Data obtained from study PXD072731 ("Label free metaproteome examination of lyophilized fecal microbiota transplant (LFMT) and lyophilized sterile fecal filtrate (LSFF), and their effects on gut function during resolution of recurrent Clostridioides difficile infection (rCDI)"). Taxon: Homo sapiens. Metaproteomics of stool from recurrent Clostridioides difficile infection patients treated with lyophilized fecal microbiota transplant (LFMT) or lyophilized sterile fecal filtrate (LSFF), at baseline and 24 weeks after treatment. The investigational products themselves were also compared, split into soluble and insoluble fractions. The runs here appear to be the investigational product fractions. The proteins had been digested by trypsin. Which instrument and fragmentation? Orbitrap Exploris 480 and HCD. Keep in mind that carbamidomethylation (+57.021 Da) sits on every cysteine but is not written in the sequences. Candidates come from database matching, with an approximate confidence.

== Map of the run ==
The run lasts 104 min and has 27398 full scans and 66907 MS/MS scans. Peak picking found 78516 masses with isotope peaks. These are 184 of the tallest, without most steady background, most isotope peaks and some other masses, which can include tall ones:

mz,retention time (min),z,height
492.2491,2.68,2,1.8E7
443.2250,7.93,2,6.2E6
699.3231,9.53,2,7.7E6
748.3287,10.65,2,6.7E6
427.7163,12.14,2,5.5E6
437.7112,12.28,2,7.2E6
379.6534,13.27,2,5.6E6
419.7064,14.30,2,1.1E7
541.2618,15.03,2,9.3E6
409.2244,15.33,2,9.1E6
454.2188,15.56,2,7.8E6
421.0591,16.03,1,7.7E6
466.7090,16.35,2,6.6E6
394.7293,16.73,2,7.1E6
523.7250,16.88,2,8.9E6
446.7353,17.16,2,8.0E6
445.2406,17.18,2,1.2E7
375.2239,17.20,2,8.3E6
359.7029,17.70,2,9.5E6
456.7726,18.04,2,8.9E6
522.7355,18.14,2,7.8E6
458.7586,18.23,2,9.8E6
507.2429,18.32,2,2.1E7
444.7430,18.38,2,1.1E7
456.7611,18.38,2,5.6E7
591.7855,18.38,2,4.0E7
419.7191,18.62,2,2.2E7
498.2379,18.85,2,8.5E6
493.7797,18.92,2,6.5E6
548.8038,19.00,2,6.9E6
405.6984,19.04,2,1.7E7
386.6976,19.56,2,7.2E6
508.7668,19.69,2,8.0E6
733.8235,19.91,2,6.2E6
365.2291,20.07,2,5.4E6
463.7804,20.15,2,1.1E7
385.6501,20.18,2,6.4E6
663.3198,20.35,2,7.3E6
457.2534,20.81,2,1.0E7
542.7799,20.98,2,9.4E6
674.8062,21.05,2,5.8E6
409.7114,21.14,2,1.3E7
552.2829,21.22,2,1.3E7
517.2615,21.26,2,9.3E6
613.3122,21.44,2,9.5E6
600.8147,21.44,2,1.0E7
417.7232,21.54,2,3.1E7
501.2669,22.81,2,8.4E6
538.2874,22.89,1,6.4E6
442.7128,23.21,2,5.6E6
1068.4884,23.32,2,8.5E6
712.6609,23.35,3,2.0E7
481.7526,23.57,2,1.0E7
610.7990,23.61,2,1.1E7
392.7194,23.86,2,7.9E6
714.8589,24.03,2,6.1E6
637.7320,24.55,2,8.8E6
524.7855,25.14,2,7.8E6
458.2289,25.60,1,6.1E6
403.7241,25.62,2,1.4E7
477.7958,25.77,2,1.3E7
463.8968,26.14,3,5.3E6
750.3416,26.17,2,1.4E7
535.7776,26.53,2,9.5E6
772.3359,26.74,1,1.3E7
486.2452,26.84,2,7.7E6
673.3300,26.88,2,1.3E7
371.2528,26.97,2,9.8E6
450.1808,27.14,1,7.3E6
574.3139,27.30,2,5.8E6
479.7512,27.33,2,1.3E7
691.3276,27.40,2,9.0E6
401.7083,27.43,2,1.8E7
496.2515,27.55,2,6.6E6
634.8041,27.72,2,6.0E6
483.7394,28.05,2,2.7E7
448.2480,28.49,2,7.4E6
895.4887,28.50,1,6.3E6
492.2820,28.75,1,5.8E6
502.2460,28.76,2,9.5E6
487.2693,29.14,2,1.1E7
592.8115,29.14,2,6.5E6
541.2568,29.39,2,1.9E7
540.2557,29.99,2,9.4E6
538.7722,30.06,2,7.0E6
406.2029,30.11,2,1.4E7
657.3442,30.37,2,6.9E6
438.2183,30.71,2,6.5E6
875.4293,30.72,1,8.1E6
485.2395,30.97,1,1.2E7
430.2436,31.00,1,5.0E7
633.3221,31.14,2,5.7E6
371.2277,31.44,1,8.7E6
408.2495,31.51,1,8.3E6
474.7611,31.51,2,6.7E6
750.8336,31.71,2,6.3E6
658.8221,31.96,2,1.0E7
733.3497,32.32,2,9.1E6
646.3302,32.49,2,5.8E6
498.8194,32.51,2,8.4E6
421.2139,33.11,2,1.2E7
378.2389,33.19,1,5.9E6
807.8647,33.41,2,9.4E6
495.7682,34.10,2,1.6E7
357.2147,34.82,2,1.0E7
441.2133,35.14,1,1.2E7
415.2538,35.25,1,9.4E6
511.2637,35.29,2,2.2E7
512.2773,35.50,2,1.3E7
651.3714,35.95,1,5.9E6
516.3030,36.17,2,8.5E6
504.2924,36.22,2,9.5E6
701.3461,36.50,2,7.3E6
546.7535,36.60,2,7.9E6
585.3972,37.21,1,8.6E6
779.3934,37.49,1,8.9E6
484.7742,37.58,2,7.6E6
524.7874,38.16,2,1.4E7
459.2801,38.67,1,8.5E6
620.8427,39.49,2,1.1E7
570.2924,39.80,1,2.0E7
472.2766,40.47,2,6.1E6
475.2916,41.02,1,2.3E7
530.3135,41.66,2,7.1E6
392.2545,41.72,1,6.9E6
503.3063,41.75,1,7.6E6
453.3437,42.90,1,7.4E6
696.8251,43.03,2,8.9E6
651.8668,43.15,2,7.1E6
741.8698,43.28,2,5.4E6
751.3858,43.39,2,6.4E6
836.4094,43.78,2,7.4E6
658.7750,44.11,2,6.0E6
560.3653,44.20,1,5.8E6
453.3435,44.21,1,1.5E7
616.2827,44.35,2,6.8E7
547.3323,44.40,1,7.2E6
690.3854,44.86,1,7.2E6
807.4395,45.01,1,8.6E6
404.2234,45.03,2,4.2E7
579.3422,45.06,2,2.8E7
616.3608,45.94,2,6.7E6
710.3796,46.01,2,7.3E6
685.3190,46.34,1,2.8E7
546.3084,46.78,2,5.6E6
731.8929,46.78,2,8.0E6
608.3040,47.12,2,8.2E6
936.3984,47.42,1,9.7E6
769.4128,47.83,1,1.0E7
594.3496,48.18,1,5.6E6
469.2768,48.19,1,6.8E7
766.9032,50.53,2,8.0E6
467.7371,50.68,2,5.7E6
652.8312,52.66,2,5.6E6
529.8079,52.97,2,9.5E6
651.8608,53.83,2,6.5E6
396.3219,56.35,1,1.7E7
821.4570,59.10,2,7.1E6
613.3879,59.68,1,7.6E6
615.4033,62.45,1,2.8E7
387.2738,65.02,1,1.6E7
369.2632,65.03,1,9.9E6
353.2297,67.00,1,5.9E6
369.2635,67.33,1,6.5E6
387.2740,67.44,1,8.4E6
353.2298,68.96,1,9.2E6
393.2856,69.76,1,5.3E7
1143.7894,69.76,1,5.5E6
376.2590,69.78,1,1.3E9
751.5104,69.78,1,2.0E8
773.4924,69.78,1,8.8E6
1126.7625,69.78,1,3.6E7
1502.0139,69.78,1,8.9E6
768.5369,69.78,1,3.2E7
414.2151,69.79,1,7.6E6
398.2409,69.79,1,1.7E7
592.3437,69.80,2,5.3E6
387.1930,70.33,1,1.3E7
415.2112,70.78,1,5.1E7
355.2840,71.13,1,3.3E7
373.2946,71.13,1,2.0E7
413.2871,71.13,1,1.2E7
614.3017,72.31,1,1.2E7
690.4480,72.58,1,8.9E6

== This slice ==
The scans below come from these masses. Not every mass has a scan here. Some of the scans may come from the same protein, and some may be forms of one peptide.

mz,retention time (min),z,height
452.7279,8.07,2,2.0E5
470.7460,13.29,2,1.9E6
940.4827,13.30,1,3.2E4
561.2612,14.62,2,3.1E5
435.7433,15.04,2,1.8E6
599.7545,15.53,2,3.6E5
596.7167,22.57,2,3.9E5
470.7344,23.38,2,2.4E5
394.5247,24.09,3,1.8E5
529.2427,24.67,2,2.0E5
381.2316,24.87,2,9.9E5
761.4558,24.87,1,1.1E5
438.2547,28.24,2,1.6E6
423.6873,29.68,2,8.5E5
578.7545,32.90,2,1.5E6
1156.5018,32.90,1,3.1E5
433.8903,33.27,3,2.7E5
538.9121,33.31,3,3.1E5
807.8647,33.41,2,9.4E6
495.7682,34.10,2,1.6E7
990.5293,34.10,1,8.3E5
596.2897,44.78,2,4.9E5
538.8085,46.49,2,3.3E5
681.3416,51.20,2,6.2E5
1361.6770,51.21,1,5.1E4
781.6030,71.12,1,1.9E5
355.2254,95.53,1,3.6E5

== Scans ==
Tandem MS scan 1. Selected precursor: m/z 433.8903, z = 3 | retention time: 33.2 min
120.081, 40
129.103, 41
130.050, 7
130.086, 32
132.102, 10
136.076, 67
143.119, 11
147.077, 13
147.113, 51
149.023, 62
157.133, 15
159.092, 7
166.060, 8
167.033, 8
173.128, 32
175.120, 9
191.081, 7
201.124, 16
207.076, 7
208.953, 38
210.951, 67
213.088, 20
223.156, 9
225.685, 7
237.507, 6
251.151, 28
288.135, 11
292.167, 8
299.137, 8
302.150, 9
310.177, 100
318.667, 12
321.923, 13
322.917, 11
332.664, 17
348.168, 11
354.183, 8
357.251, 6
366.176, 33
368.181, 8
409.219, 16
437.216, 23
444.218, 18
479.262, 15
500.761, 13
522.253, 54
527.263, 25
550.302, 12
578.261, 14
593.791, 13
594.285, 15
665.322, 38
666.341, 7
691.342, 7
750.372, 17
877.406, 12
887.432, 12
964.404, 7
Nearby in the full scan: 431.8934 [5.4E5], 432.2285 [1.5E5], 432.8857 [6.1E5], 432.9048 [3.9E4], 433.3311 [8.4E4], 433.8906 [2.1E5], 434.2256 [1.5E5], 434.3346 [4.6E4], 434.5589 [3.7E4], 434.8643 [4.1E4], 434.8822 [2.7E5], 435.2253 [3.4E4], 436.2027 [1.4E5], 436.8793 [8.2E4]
Best hit: IADLHLDPDYK (high, 99%)
Identified fragments:
m/z 129.103: y1-H2O
m/z 130.086: y1-NH3
m/z 136.076: immonium Y
m/z 147.077: y2-NH3++
m/z 147.113: y1
m/z 157.133: a2
m/z 292.167: y2-H2O
m/z 310.177: y2
m/z 366.176: int. DLH
m/z 437.216: int. ADLH
m/z 444.218: y7++
m/z 479.262: int. DLHL
m/z 500.761: y8++
m/z 522.253: y4
m/z 550.302: b5
m/z 593.791: y10++
m/z 750.372: y6
m/z 887.432: y7

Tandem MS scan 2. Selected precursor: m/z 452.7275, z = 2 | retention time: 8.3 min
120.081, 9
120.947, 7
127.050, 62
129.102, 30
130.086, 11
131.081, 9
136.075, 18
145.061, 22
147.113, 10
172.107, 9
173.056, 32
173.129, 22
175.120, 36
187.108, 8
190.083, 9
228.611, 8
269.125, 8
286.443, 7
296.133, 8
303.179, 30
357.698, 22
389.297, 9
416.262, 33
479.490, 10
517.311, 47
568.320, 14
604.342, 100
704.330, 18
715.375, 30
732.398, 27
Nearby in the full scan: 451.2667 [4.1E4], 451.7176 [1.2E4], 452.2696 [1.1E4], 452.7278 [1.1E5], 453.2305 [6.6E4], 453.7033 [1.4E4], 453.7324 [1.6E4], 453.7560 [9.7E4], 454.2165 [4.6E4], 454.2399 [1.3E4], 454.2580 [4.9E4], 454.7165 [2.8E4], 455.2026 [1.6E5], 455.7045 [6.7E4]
Best hit: GDQSTLQR (high, 99%)
Identified fragments:
m/z 145.061: a2
m/z 173.056: b2
m/z 175.120: y1
m/z 303.179: y2
m/z 357.698: y6-H2O++
m/z 416.262: y3
m/z 517.311: y4
m/z 604.342: y5
m/z 715.375: y6-NH3
m/z 732.398: y6

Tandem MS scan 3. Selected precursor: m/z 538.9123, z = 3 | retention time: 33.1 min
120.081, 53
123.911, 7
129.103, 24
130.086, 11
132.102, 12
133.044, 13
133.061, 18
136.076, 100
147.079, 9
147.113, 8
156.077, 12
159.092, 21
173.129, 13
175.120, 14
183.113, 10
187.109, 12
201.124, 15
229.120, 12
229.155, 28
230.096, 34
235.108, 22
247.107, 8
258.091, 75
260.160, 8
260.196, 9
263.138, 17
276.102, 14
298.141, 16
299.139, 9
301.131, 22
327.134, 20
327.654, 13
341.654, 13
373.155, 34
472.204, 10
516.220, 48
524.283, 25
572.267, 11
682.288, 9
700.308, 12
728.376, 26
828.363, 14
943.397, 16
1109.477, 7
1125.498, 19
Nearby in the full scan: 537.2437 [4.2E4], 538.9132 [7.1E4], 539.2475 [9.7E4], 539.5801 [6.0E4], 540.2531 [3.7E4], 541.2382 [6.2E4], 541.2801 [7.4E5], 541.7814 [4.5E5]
Best hit: HYTNPSQDVTVPCP (high, 99%)
Identified fragments:
m/z 133.044: immonium C(cam)
m/z 136.076: immonium Y
m/z 258.091: y2-H2O
m/z 276.102: y2
m/z 298.141: b5-H2O++
m/z 299.139: int. NPS
m/z 301.131: b2
m/z 341.654: b6-H2O++
m/z 373.155: y3
m/z 472.204: b8++
m/z 516.220: b4
m/z 572.267: b10++
m/z 682.288: b6-H2O
m/z 700.308: b6
m/z 828.363: b7
m/z 943.397: b8
m/z 1125.498: b10-H2O

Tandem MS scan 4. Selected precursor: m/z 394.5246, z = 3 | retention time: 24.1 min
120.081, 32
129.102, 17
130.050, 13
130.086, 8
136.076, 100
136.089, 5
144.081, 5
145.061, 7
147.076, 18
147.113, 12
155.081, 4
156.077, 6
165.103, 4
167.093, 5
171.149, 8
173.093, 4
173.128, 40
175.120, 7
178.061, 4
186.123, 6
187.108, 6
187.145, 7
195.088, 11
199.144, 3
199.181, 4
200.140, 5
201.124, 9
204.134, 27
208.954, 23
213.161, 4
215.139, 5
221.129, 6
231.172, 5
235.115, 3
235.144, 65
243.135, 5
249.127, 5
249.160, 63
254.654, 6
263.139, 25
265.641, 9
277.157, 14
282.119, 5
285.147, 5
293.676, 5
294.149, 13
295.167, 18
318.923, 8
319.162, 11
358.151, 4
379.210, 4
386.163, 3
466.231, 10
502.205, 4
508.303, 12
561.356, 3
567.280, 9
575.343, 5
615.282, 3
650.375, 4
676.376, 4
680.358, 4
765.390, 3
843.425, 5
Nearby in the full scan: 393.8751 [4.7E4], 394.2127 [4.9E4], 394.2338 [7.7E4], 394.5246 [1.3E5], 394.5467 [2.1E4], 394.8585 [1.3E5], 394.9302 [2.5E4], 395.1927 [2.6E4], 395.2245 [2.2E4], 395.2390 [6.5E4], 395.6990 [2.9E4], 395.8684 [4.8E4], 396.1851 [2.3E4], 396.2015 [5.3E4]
Best hit: GSGHYITFDGK (high, 99%)
Identified fragments:
m/z 120.081: immonium F
m/z 129.102: y1-H2O
m/z 130.086: y1-NH3
m/z 136.076: immonium Y
m/z 145.061: b2
m/z 147.113: y1
m/z 186.123: y2-H2O
m/z 187.108: y2-NH3
m/z 204.134: y2
m/z 282.119: int. SGH
m/z 319.162: y3
m/z 358.151: int. GHY
m/z 466.231: y4
m/z 502.205: b5
m/z 567.280: y5
m/z 680.358: y6
m/z 843.425: y7

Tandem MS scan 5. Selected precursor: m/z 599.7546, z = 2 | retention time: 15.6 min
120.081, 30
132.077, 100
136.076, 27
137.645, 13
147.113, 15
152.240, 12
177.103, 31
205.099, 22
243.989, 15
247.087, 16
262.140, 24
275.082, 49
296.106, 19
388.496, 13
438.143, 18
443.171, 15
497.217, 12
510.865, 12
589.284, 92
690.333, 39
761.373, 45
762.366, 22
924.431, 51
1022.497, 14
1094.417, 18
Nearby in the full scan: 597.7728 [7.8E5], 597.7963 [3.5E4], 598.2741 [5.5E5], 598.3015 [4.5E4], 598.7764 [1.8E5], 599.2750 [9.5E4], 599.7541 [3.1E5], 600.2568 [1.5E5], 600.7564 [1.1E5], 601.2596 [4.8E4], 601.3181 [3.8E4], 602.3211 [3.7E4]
Best hit: NCYATPTEDK (high, 99%)
Identified fragments:
m/z 136.076: immonium Y
m/z 147.113: y1
m/z 247.087: a2
m/z 262.140: y2
m/z 275.082: b2
m/z 438.143: b3
m/z 589.284: y5
m/z 690.333: y6
m/z 761.373: y7
m/z 924.431: y8

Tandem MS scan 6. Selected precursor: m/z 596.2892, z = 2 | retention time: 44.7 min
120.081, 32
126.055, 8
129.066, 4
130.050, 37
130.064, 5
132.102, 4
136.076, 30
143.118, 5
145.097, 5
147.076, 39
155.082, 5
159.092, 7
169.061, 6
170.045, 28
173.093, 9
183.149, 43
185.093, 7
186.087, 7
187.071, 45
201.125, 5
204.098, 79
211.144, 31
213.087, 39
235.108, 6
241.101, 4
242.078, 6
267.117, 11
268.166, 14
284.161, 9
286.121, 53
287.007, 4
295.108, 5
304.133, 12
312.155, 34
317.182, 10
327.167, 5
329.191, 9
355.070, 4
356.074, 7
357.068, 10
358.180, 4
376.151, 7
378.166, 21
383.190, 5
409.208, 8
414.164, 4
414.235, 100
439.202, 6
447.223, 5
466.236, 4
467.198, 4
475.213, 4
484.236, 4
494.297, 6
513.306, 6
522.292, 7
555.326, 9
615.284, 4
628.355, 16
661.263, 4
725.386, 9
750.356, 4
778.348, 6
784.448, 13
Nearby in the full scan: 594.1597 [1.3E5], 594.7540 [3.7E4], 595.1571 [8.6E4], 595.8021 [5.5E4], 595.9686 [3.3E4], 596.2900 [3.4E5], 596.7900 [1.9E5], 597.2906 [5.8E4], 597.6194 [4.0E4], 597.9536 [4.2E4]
Best hit: ATMYPDVPIGQ (high, 99%)
Identified fragments:
m/z 129.066: y1-H2O
m/z 130.050: y1-NH3
m/z 136.076: immonium Y
m/z 145.097: a2
m/z 147.076: y1
m/z 155.082: b2-H2O
m/z 173.093: b2
m/z 183.149: int. PI-CO
m/z 185.093: int. PD-CO
m/z 186.087: y2-H2O
m/z 187.071: y2-NH3
m/z 204.098: y2
m/z 211.144: int. PI
m/z 213.087: int. PD
m/z 268.166: int. PIG
m/z 286.121: b3-H2O
m/z 304.133: b3
m/z 312.155: int. PDV
m/z 317.182: y3
m/z 376.151: int. YPD
m/z 409.208: int. PDVP
m/z 414.235: y4
m/z 439.202: a4
m/z 467.198: b4
m/z 513.306: y5
m/z 522.292: int. PDVPI
m/z 661.263: b6-H2O
m/z 725.386: y7
m/z 750.356: a7
m/z 778.348: b7

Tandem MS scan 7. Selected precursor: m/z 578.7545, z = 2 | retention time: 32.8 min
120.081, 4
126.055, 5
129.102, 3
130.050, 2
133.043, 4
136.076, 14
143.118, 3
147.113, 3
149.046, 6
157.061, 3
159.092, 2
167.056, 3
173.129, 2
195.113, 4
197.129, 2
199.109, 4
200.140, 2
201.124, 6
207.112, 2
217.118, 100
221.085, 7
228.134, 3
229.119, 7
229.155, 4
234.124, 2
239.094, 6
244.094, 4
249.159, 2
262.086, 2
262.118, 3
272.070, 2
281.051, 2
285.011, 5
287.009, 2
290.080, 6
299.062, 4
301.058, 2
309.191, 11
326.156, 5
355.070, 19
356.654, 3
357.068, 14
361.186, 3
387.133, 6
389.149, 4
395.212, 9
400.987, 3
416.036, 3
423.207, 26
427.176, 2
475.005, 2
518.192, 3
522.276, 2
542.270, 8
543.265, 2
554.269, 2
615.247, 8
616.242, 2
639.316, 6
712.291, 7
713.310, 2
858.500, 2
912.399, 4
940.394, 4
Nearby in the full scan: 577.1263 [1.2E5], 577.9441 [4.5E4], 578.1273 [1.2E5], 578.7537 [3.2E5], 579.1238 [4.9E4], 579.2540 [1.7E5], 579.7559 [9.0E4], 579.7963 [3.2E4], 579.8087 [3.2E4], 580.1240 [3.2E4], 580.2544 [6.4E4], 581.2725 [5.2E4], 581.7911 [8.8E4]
Best hit: VECEPPPMPT (high, 99%)
Identified fragments:
m/z 133.043: immonium C(cam)
m/z 199.109: y2-H2O
m/z 201.124: a2
m/z 217.118: y2
m/z 229.119: b2
m/z 326.156: int. PPM
m/z 387.133: int. CEP
m/z 389.149: b3
m/z 423.207: int. PPPM
m/z 518.192: b4
m/z 542.270: y5
m/z 615.247: b5
m/z 639.316: y6
m/z 712.291: b6
m/z 912.399: a8
m/z 940.394: b8

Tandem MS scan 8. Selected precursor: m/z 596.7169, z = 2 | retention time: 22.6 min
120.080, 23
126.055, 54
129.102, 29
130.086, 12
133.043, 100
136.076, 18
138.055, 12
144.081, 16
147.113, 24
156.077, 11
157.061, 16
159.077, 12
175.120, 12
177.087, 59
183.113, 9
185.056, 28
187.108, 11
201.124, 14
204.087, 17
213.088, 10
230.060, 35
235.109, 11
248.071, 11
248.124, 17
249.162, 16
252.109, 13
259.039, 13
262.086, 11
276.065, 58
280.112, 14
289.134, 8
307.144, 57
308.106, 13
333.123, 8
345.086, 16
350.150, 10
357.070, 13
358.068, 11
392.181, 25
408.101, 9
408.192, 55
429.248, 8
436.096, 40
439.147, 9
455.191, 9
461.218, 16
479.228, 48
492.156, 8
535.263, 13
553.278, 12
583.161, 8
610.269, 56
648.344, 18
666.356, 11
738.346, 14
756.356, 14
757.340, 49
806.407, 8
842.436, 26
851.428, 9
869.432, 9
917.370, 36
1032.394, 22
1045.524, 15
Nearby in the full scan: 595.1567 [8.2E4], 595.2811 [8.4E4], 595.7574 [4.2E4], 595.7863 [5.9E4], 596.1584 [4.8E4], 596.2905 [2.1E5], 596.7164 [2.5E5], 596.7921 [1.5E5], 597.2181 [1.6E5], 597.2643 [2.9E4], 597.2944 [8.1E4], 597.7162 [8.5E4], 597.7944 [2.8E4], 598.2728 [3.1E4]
Best hit: CDCFMATCK (high, 99%)
Identified fragments:
m/z 120.080: immonium F
m/z 129.102: y1-H2O
m/z 130.086: y1-NH3
m/z 133.043: a1
m/z 147.113: y1
m/z 248.071: a2
m/z 262.086: int. TC
m/z 276.065: b2
m/z 280.112: int. CF-CO
m/z 289.134: y2-H2O
m/z 307.144: y2
m/z 308.106: int. CF
m/z 333.123: int. ATC
m/z 408.101: a3
m/z 408.192: y3
m/z 436.096: b3
m/z 439.147: int. CFM
m/z 461.218: y4-H2O
m/z 479.228: y4
m/z 583.161: b4
m/z 610.269: y5
m/z 757.340: y6
m/z 917.370: y7
m/z 1032.394: y8

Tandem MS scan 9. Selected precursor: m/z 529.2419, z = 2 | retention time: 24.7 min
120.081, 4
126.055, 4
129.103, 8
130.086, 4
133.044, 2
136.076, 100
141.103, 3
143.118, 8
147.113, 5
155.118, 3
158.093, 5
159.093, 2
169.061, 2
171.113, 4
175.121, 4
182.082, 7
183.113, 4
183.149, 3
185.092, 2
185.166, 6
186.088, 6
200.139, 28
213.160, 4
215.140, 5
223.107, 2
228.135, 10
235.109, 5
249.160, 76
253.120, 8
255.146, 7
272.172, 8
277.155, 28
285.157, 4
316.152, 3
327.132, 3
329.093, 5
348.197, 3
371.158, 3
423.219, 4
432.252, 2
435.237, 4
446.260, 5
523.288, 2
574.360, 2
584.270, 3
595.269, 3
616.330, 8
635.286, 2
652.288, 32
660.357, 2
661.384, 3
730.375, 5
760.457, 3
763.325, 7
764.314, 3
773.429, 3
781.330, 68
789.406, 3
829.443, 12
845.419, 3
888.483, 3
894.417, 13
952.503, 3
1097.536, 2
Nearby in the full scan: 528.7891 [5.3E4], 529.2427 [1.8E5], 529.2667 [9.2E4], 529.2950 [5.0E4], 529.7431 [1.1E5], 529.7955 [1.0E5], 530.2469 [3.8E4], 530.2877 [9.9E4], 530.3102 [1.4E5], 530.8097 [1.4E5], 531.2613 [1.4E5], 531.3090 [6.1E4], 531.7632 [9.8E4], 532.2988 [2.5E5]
Best hit: YLEGCYPR (high, 99%)
Identified fragments:
m/z 133.044: immonium C(cam)
m/z 136.076: immonium Y
m/z 158.093: y1-NH3
m/z 175.121: y1
m/z 249.160: a2
m/z 255.146: y2-NH3
m/z 272.172: y2
m/z 277.155: b2
m/z 435.237: y3
m/z 595.269: y4
m/z 652.288: y5
m/z 763.325: y6-H2O
m/z 764.314: y6-NH3
m/z 781.330: y6
m/z 894.417: y7

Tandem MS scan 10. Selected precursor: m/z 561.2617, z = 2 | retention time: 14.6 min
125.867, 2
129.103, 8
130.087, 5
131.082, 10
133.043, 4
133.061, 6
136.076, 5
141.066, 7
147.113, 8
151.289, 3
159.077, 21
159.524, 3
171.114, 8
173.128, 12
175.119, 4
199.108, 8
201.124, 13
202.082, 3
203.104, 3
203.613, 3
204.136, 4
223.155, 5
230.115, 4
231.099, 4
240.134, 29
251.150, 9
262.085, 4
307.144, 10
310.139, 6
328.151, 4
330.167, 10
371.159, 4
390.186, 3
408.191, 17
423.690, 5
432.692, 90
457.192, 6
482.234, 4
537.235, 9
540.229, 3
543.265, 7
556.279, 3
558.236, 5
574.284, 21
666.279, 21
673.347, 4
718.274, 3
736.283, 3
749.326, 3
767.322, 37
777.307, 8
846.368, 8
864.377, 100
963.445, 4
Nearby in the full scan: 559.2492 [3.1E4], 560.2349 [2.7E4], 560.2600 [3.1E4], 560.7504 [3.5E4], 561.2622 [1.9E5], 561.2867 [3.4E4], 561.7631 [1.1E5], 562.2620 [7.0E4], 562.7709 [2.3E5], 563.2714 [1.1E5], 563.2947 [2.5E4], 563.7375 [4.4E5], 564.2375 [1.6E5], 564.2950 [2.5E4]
Best hit: ASVPTEETCK (high, 99%)
Identified fragments:
m/z 129.103: y1-H2O
m/z 130.087: y1-NH3
m/z 131.082: a2
m/z 133.043: immonium C(cam)
m/z 141.066: b2-H2O
m/z 147.113: y1
m/z 159.077: b2
m/z 171.114: int. PT-CO
m/z 199.108: int. PT
m/z 203.104: int. TE-CO
m/z 231.099: int. TE
m/z 240.134: b3-H2O
m/z 262.085: int. TC
m/z 307.144: y2
m/z 310.139: int. PTE-H2O
m/z 328.151: int. PTE
m/z 390.186: y3-H2O
m/z 408.191: y3
m/z 423.690: y7-H2O++
m/z 432.692: y7++
m/z 457.192: int. PTEE
m/z 537.235: y4
m/z 666.279: y5
m/z 718.274: int. PTEETC
m/z 767.322: y6
m/z 846.368: y7-H2O
m/z 864.377: y7
m/z 963.445: y8

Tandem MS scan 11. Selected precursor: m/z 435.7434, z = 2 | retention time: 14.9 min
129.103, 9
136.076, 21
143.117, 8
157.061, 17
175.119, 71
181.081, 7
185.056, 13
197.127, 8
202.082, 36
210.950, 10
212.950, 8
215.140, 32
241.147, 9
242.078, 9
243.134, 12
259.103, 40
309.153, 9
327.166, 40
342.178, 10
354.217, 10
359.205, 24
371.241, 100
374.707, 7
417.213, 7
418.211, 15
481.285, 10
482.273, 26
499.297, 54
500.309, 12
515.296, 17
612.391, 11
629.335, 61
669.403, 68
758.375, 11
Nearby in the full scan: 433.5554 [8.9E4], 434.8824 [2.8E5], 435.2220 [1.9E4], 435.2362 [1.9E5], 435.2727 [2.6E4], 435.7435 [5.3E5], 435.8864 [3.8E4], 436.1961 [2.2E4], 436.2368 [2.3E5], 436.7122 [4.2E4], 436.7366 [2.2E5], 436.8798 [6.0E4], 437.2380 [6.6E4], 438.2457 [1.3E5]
Best hit: SNGLQPVR (high, 99%)
Identified fragments:
m/z 175.119: y1
m/z 185.056: b2-NH3
m/z 197.127: int. PV
m/z 202.082: b2
m/z 242.078: b3-NH3
m/z 259.103: b3
m/z 354.217: y3-NH3
m/z 371.241: y3
m/z 481.285: y4-H2O
m/z 482.273: y4-NH3
m/z 499.297: y4
m/z 669.403: y6

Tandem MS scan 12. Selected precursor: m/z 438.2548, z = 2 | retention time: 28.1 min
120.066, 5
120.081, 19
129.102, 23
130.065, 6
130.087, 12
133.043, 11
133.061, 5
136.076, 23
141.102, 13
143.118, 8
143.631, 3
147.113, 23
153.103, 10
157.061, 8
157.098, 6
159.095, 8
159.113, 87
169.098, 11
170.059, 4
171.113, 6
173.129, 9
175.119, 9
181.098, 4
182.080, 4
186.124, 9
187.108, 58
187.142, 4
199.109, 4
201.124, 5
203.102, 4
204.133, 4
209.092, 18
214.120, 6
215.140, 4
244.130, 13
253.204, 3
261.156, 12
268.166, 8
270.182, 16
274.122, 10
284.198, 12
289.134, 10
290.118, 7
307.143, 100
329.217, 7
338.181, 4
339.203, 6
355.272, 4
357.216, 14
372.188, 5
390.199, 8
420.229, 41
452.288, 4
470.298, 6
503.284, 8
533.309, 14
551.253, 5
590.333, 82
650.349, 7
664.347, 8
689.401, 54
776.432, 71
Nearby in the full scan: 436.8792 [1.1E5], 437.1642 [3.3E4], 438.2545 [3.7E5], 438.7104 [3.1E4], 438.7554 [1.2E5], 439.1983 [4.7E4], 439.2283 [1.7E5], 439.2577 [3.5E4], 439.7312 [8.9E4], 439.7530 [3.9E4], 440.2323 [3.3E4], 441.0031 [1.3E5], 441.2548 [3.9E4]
Best hit: VSVGLICK (high, 99%)
Identified fragments:
m/z 129.102: y1-H2O
m/z 130.087: y1-NH3
m/z 133.043: immonium C(cam)
m/z 143.118: int. GL-CO
m/z 147.113: y1
m/z 157.098: int. VG
m/z 159.113: a2
m/z 169.098: b2-H2O
m/z 171.113: int. GL
m/z 187.108: b2
m/z 244.130: int. SVG
m/z 268.166: b3-H2O
m/z 270.182: int. VGL
m/z 274.122: int. IC
m/z 284.198: int. GLI
m/z 289.134: y2-H2O
m/z 290.118: y2-NH3
m/z 307.143: y2
m/z 357.216: int. SVGL
m/z 420.229: y3
m/z 533.309: y4
m/z 590.333: y5
m/z 689.401: y6
m/z 776.432: y7

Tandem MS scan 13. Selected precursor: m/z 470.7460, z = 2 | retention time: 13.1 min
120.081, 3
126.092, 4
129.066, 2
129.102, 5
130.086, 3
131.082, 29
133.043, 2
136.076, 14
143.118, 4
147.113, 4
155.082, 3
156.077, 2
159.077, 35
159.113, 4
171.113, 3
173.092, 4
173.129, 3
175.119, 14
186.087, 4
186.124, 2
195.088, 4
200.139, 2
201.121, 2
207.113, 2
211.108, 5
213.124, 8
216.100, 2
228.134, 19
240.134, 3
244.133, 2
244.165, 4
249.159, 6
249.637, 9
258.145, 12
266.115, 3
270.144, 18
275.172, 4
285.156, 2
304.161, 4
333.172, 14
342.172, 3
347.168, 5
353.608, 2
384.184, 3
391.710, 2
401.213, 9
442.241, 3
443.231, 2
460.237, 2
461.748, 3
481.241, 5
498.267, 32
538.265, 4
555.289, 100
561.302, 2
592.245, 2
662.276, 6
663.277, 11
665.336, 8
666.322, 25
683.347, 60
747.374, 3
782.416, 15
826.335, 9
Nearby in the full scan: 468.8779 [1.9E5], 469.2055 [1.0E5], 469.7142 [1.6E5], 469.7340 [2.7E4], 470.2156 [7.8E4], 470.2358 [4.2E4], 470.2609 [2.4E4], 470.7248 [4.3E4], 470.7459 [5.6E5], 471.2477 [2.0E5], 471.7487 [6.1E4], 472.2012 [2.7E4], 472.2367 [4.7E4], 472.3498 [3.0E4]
Best hit: SAVQGPPER (high, 99%)
Identified fragments:
m/z 131.082: a2
m/z 143.118: int. AV-CO
m/z 155.082: int. GP
m/z 159.077: b2
m/z 171.113: int. AV
m/z 175.119: y1
m/z 186.087: int. QG
m/z 200.139: int. VQ-CO
m/z 228.134: int. VQ
m/z 240.134: b3-H2O
m/z 249.637: y4++
m/z 258.145: b3
m/z 285.156: int. VQG
m/z 304.161: y2
m/z 333.172: y6-H2O++
m/z 342.172: y6++
m/z 384.184: y3-NH3
m/z 391.710: y7++
m/z 401.213: y3
m/z 443.231: b5
m/z 481.241: y4-NH3
m/z 498.267: y4
m/z 538.265: y5-NH3
m/z 555.289: y5
m/z 665.336: y6-H2O
m/z 666.322: y6-NH3
m/z 683.347: y6
m/z 782.416: y7

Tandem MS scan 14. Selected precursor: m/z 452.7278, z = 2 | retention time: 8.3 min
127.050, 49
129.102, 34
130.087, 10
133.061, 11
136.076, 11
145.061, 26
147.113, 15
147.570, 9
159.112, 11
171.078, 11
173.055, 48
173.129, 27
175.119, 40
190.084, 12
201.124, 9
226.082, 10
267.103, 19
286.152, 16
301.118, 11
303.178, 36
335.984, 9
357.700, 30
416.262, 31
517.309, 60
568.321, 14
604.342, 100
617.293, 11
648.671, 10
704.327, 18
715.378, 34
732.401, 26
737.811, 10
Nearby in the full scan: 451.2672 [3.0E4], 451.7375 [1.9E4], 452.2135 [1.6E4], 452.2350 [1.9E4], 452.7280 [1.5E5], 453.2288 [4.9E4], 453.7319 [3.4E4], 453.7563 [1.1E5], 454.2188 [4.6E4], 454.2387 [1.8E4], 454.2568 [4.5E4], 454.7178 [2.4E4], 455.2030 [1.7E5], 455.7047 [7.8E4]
The same precursor as scan 2 and at about the same time. Recurring here: that scan's b2, y1, y2, y3, y4, y5 and y6.
Best hit: GDQSTLQR (high, 99%)
Identified fragments:
m/z 145.061: a2
m/z 173.055: b2
m/z 175.119: y1
m/z 286.152: y2-NH3
m/z 301.118: b3
m/z 303.178: y2
m/z 357.700: y6-H2O++
m/z 416.262: y3
m/z 517.309: y4
m/z 604.342: y5
m/z 715.378: y6-NH3
m/z 732.401: y6

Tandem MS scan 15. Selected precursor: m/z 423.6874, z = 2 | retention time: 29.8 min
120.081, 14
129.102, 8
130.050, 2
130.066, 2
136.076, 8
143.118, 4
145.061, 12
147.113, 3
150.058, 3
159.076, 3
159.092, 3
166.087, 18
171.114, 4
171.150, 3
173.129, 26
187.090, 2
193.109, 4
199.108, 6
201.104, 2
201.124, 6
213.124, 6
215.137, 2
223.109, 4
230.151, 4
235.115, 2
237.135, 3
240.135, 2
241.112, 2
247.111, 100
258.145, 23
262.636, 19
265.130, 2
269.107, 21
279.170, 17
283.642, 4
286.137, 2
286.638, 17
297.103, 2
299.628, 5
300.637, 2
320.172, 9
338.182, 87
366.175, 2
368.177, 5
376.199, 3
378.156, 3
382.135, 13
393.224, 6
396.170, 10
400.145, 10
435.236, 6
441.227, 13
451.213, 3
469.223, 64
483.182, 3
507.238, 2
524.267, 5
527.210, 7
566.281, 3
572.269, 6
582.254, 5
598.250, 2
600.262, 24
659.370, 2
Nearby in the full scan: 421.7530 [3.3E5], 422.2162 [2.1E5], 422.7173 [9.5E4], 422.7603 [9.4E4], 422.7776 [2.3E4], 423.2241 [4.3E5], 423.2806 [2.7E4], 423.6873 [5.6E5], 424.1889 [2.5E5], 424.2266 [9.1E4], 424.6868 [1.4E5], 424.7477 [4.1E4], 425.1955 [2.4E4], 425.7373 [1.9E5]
Best hit: TVHMMPM (fairly high, 90%)
Identified fragments:
m/z 150.058: y1
m/z 173.129: a2
m/z 201.124: b2
m/z 235.115: b4++
m/z 237.135: int. VH
m/z 241.112: int. HM-CO
m/z 247.111: y2
m/z 269.107: int. HM
m/z 300.637: b5++
m/z 320.172: b3-H2O
m/z 338.182: b3
m/z 368.177: int. VHM
m/z 378.156: y3
m/z 400.145: int. HMM
m/z 441.227: a4
m/z 451.213: b4-H2O
m/z 469.223: b4
m/z 572.269: a5
m/z 582.254: b5-H2O
m/z 600.262: b5

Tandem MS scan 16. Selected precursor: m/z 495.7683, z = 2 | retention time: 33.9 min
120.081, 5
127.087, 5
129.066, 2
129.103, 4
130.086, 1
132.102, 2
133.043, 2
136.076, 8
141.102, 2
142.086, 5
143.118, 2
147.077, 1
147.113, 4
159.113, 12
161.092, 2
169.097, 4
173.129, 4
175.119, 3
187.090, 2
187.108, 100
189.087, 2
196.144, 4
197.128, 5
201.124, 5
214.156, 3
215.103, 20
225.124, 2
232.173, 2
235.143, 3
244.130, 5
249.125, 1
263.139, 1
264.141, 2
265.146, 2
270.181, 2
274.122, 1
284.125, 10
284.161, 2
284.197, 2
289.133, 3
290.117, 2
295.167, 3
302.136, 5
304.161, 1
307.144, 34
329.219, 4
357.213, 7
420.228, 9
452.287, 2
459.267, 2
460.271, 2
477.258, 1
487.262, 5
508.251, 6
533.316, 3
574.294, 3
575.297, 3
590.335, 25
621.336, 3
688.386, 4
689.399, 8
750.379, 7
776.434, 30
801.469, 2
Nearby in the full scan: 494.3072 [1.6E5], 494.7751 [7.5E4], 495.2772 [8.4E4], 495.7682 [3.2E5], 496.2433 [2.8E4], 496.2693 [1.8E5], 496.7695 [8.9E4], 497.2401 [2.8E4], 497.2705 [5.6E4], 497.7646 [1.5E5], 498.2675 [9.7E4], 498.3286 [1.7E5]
Relative to scan 12, this peptide measures about 115.03 Da heavier. Shared peaks include that scan's y1, y2, y3, y4, y5, y6 and y7. Moved by the same mass: that scan's b2 to 302.136 (b3 here).
Best hit: DVSVGLICK (high, 99%)
Identified fragments:
m/z 129.103: y1-H2O
m/z 130.086: y1-NH3
m/z 133.043: immonium C(cam)
m/z 147.113: y1
m/z 187.108: a2
m/z 215.103: b2
m/z 244.130: int. SVG
m/z 270.181: int. VGL
m/z 274.122: int. IC
m/z 284.125: b3-H2O
m/z 284.197: int. GLI
m/z 289.133: y2-H2O
m/z 290.117: y2-NH3
m/z 302.136: b3
m/z 307.144: y2
m/z 357.213: int. SVGL
m/z 420.228: y3
m/z 533.316: y4
m/z 590.335: y5
m/z 689.399: y6
m/z 776.434: y7

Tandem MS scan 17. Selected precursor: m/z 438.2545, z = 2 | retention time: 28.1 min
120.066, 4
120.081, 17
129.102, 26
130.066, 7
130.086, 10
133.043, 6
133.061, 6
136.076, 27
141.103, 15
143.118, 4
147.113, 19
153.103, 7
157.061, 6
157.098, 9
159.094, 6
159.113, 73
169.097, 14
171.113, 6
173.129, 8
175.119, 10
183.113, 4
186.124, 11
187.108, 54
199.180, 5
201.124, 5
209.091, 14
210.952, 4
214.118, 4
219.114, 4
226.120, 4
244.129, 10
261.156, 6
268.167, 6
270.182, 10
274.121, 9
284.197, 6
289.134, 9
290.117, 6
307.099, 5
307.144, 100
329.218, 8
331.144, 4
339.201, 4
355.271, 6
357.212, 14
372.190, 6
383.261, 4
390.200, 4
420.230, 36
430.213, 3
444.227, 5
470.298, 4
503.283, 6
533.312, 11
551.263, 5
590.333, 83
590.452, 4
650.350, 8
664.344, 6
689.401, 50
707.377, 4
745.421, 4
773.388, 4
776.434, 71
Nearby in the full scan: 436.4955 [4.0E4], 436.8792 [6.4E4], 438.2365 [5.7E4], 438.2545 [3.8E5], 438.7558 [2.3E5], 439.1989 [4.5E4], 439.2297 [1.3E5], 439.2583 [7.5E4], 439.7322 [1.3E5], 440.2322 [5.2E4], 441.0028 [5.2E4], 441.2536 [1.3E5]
Same precursor as scan 12 and at about the same time. Recurring here: scan 12's b2, y1, y2, y3, y4, y5, y6 and y7.
Best hit: VSVGLICK (high, 99%)
Identified fragments:
m/z 129.102: y1-H2O
m/z 130.086: y1-NH3
m/z 133.043: immonium C(cam)
m/z 143.118: int. GL-CO
m/z 147.113: y1
m/z 157.098: int. VG
m/z 159.113: a2
m/z 169.097: b2-H2O
m/z 171.113: int. GL
m/z 187.108: b2
m/z 226.120: int. SVG-H2O
m/z 244.129: int. SVG
m/z 268.167: b3-H2O
m/z 270.182: int. VGL
m/z 274.121: int. IC
m/z 284.197: int. GLI
m/z 289.134: y2-H2O
m/z 290.117: y2-NH3
m/z 307.144: y2
m/z 357.212: int. SVGL
m/z 420.230: y3
m/z 444.227: int. GLIC
m/z 533.312: y4
m/z 590.333: y5
m/z 689.401: y6
m/z 776.434: y7

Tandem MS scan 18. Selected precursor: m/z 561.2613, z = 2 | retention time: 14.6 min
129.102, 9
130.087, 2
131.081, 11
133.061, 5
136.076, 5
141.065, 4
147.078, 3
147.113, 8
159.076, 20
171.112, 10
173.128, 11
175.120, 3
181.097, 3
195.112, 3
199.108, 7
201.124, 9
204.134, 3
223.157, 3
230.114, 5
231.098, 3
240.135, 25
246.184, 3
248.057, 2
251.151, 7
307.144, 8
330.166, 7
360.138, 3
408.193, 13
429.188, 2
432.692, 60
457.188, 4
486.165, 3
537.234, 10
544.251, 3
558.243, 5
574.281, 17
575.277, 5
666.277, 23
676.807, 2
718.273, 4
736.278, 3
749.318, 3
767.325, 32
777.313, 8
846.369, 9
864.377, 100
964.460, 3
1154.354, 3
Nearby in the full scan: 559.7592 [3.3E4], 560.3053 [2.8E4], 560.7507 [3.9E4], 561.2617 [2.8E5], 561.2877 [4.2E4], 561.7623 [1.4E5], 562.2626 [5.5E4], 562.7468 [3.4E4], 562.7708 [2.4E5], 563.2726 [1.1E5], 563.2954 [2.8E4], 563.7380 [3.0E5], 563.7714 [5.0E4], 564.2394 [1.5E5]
The same precursor as scan 10 and at about the same time. Recurring here: scan 10's y1, y2, y3, y4, y5, y6, y7 and y7++.
Best hit: ASVPTEETCK (high, 99%)
Identified fragments:
m/z 129.102: y1-H2O
m/z 130.087: y1-NH3
m/z 131.081: a2
m/z 141.065: b2-H2O
m/z 147.113: y1
m/z 159.076: b2
m/z 171.112: int. PT-CO
m/z 181.097: int. PT-H2O
m/z 199.108: int. PT
m/z 231.098: int. TE
m/z 240.135: b3-H2O
m/z 307.144: y2
m/z 360.138: int. TEE
m/z 408.193: y3
m/z 432.692: y7++
m/z 537.234: y4
m/z 558.243: int. PTEET
m/z 666.277: y5
m/z 718.273: int. PTEETC
m/z 749.318: y6-H2O
m/z 767.325: y6
m/z 846.369: y7-H2O
m/z 864.377: y7

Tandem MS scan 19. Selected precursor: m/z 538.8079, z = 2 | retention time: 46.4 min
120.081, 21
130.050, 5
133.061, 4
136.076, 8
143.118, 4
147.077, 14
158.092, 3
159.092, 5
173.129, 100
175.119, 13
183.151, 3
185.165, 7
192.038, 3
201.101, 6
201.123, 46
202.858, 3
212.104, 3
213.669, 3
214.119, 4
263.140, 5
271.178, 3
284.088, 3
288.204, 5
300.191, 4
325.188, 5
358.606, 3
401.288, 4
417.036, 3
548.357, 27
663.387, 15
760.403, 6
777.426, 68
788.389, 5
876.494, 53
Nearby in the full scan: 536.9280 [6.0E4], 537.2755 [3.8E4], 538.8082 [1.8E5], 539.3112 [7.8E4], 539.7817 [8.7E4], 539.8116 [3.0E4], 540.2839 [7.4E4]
Best hit: SLVNDFIIR (high, 98%)
Identified fragments:
m/z 120.081: immonium F
m/z 158.092: y1-NH3
m/z 173.129: a2
m/z 175.119: y1
m/z 201.123: b2
m/z 214.119: int. VN
m/z 271.178: y2-NH3
m/z 288.204: y2
m/z 300.191: b3
m/z 401.288: y3
m/z 548.357: y4
m/z 663.387: y5
m/z 760.403: y6-NH3
m/z 777.426: y6
m/z 876.494: y7

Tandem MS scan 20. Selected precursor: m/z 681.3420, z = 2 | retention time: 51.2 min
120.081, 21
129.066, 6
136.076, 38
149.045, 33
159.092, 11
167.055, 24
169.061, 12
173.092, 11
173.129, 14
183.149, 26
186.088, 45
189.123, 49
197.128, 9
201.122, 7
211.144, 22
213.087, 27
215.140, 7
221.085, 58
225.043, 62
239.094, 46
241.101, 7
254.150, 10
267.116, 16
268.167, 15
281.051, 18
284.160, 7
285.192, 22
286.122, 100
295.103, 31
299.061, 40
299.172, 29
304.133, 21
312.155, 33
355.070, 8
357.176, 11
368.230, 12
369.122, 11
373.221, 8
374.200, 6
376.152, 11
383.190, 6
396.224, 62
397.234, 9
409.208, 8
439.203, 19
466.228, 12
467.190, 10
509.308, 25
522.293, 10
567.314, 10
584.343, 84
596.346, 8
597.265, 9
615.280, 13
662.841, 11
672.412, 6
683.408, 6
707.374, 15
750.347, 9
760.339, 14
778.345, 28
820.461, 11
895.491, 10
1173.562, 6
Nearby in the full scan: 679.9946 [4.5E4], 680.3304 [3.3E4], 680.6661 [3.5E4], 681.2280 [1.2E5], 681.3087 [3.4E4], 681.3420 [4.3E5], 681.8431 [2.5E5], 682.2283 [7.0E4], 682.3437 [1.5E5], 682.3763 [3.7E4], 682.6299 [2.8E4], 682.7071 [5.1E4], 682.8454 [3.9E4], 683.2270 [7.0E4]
Compared with scan 6, the neutral mass is about 170.11 Da heavier. Shared peaks include that scan's b2, b3, b4 and b7. Moved by the same mass: that scan's y2 to 374.200 (y4 here), y4 to 584.343 (y6 here), y5 to 683.408 (y7 here), y7 to 895.491 (y9 here).
Best hit: ATMYPDVPIGQLG (high, 99%)
Identified fragments:
m/z 136.076: immonium Y
m/z 173.092: b2
m/z 189.123: y2
m/z 268.167: int. PIG
m/z 286.122: b3-H2O
m/z 299.172: y3-H2O
m/z 304.133: b3
m/z 312.155: int. PDV
m/z 357.176: y4-NH3
m/z 374.200: y4
m/z 376.152: int. YPD
m/z 396.224: int. PIGQ
m/z 409.208: int. PDVP
m/z 439.203: a4
m/z 467.190: b4
m/z 509.308: int. PIGQL
m/z 522.293: int. PDVPI
m/z 567.314: y6-NH3
m/z 584.343: y6
m/z 683.408: y7
m/z 750.347: a7
m/z 760.339: b7-H2O
m/z 778.345: b7
m/z 895.491: y9
m/z 1173.562: b11

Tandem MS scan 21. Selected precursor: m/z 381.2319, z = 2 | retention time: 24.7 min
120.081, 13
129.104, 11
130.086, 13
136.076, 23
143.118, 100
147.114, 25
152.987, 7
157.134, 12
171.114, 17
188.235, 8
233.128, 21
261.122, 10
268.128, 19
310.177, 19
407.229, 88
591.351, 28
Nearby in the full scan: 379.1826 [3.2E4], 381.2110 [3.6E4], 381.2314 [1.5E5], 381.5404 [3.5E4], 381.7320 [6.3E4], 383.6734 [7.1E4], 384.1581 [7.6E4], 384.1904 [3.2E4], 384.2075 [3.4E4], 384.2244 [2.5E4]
Best hit: AVALPYK (fairly high, 95%)
Identified fragments:
m/z 129.104: y1-H2O
m/z 130.086: y1-NH3
m/z 136.076: immonium Y
m/z 143.118: a2
m/z 147.114: y1
m/z 171.114: b2
m/z 233.128: int. PY-CO
m/z 261.122: int. PY
m/z 310.177: y2
m/z 407.229: y3
m/z 591.351: y5

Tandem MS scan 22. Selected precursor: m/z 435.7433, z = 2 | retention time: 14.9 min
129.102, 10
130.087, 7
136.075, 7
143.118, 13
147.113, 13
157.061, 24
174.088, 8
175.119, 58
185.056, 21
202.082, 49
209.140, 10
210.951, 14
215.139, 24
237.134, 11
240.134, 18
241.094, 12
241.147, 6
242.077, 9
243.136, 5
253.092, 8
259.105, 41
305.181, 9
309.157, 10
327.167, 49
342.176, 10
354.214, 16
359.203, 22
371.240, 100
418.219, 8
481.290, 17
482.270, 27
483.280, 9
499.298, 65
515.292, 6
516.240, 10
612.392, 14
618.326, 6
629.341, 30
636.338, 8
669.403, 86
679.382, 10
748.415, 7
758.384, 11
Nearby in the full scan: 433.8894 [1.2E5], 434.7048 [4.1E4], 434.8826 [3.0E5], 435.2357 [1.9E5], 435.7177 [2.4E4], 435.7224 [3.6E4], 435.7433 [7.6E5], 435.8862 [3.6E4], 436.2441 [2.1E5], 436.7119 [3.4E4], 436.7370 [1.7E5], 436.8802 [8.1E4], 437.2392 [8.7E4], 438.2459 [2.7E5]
The same precursor as scan 11 and at about the same time. Shared peaks include scan 11's b2, b3, y1, y3, y4 and y6.
Best hit: SNGLQPVR (high, 99%)
Identified fragments:
m/z 174.088: a2
m/z 175.119: y1
m/z 185.056: b2-NH3
m/z 202.082: b2
m/z 241.094: b3-H2O
m/z 242.077: b3-NH3
m/z 259.105: b3
m/z 354.214: y3-NH3
m/z 371.240: y3
m/z 481.290: y4-H2O
m/z 482.270: y4-NH3
m/z 499.298: y4
m/z 669.403: y6

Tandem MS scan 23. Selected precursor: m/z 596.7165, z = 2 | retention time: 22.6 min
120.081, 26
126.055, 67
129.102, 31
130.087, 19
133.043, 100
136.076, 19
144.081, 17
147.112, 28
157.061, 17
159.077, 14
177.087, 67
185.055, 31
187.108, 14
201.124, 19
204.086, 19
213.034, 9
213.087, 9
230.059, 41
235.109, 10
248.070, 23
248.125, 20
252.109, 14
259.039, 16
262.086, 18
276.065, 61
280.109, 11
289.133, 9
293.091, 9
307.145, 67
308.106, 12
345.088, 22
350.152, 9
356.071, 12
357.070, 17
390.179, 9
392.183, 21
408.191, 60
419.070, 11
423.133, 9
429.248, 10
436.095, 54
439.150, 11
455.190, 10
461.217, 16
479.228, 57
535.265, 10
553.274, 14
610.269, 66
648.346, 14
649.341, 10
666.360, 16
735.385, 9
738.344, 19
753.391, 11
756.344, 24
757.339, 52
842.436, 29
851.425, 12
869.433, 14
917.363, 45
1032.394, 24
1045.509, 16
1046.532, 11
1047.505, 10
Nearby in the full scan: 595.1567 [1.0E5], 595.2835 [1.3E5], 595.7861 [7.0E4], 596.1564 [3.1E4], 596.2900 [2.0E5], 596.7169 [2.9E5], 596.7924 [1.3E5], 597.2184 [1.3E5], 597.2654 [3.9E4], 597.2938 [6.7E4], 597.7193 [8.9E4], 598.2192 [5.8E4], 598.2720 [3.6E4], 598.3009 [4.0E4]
The same precursor as scan 8 and at about the same time. The peaks in common include scan 8's y1, y2, y3, y4, y5, y6, y7 and y8.
Best hit: CDCFMATCK (high, 99%)
Identified fragments:
m/z 120.081: immonium F
m/z 129.102: y1-H2O
m/z 130.087: y1-NH3
m/z 133.043: a1
m/z 147.112: y1
m/z 248.070: a2
m/z 262.086: int. TC
m/z 276.065: b2
m/z 280.109: int. CF-CO
m/z 289.133: y2-H2O
m/z 307.145: y2
m/z 308.106: int. CF
m/z 350.152: int. FMA
m/z 390.179: y3-H2O
m/z 408.191: y3
m/z 423.133: int. DCF
m/z 436.095: b3
m/z 439.150: int. CFM
m/z 461.217: y4-H2O
m/z 479.228: y4
m/z 610.269: y5
m/z 757.339: y6
m/z 917.363: y7
m/z 1032.394: y8

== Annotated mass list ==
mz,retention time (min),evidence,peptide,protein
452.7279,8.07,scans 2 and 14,GDQSTLQR,SMPDL3B
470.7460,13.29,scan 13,SAVQGPPER,IGHA1 (or a close relative)
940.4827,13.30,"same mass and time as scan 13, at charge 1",SAVQGPPER,IGHA1 (or a close relative)
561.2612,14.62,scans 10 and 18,ASVPTEETCK,MUC2
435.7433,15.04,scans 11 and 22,SNGLQPVR,MUC2
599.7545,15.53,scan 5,NCYATPTEDK,GP2
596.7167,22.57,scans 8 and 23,CDCFMATCK,MUC2
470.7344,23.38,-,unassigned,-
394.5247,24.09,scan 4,GSGHYITFDGK,MUC2
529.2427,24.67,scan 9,YLEGCYPR,MUC2
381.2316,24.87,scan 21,AVALPYK,MUC2
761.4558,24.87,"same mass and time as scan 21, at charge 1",AVALPYK,MUC2
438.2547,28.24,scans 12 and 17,VSVGLICK,MUC2
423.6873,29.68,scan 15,TVHMMPM,MUC2
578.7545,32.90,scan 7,VECEPPPMPT,MUC2
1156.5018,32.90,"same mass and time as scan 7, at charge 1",VECEPPPMPT,MUC2
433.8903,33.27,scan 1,IADLHLDPDYK,SMPDL3B
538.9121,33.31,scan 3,HYTNPSQDVTVPCP,IGHA1
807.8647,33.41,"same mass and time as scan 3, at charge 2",HYTNPSQDVTVPCP,IGHA1
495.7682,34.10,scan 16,DVSVGLICK,MUC2
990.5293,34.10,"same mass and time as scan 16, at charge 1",DVSVGLICK,MUC2
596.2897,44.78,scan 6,ATMYPDVPIGQ,MUC2
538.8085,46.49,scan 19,SLVNDFIIR,GP2 (or a close relative)
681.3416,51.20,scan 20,ATMYPDVPIGQLG,MUC2
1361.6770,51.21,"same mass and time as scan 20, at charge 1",ATMYPDVPIGQLG,MUC2
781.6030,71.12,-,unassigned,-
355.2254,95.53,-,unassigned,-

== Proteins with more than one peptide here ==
- Scans 1, 2 and 14: 2 peptides of Acid sphingomyelinase-like phosphodiesterase 3b (SMPDL3B, Q92485). These scans cover residues 26-36 and 384-391 of its 455 residues.
- Scans 3 and 13: 2 peptides of Immunoglobulin heavy constant alpha 1 (IGHA1, P01876). These scans cover residues 89-102 and 169-177 of its 398 residues. 1 of the peptides could also come from a close relative.
- Scans 4, 6, 7, 8, 9, 10, 11, 12, 15, 16, 17, 18, 20, 21, 22 and 23: 12 peptides of Mucin-2 (MUC2, Q02817). These scans cover residues 864-874, 1159-1166, 1200-1209, 1825-1837, 1843-1851, 4538-4546, 4556-4565, 4567-4574, 4662-4668 and 4678-4684 of its 5289 residues.
- Scans 5 and 19: 2 peptides of Pancreatic secretory granule membrane major glycoprotein GP2 (GP2, P55259). These scans cover residues 302-310 and 400-409 of its 537 residues. 1 of the peptides could also come from a close relative.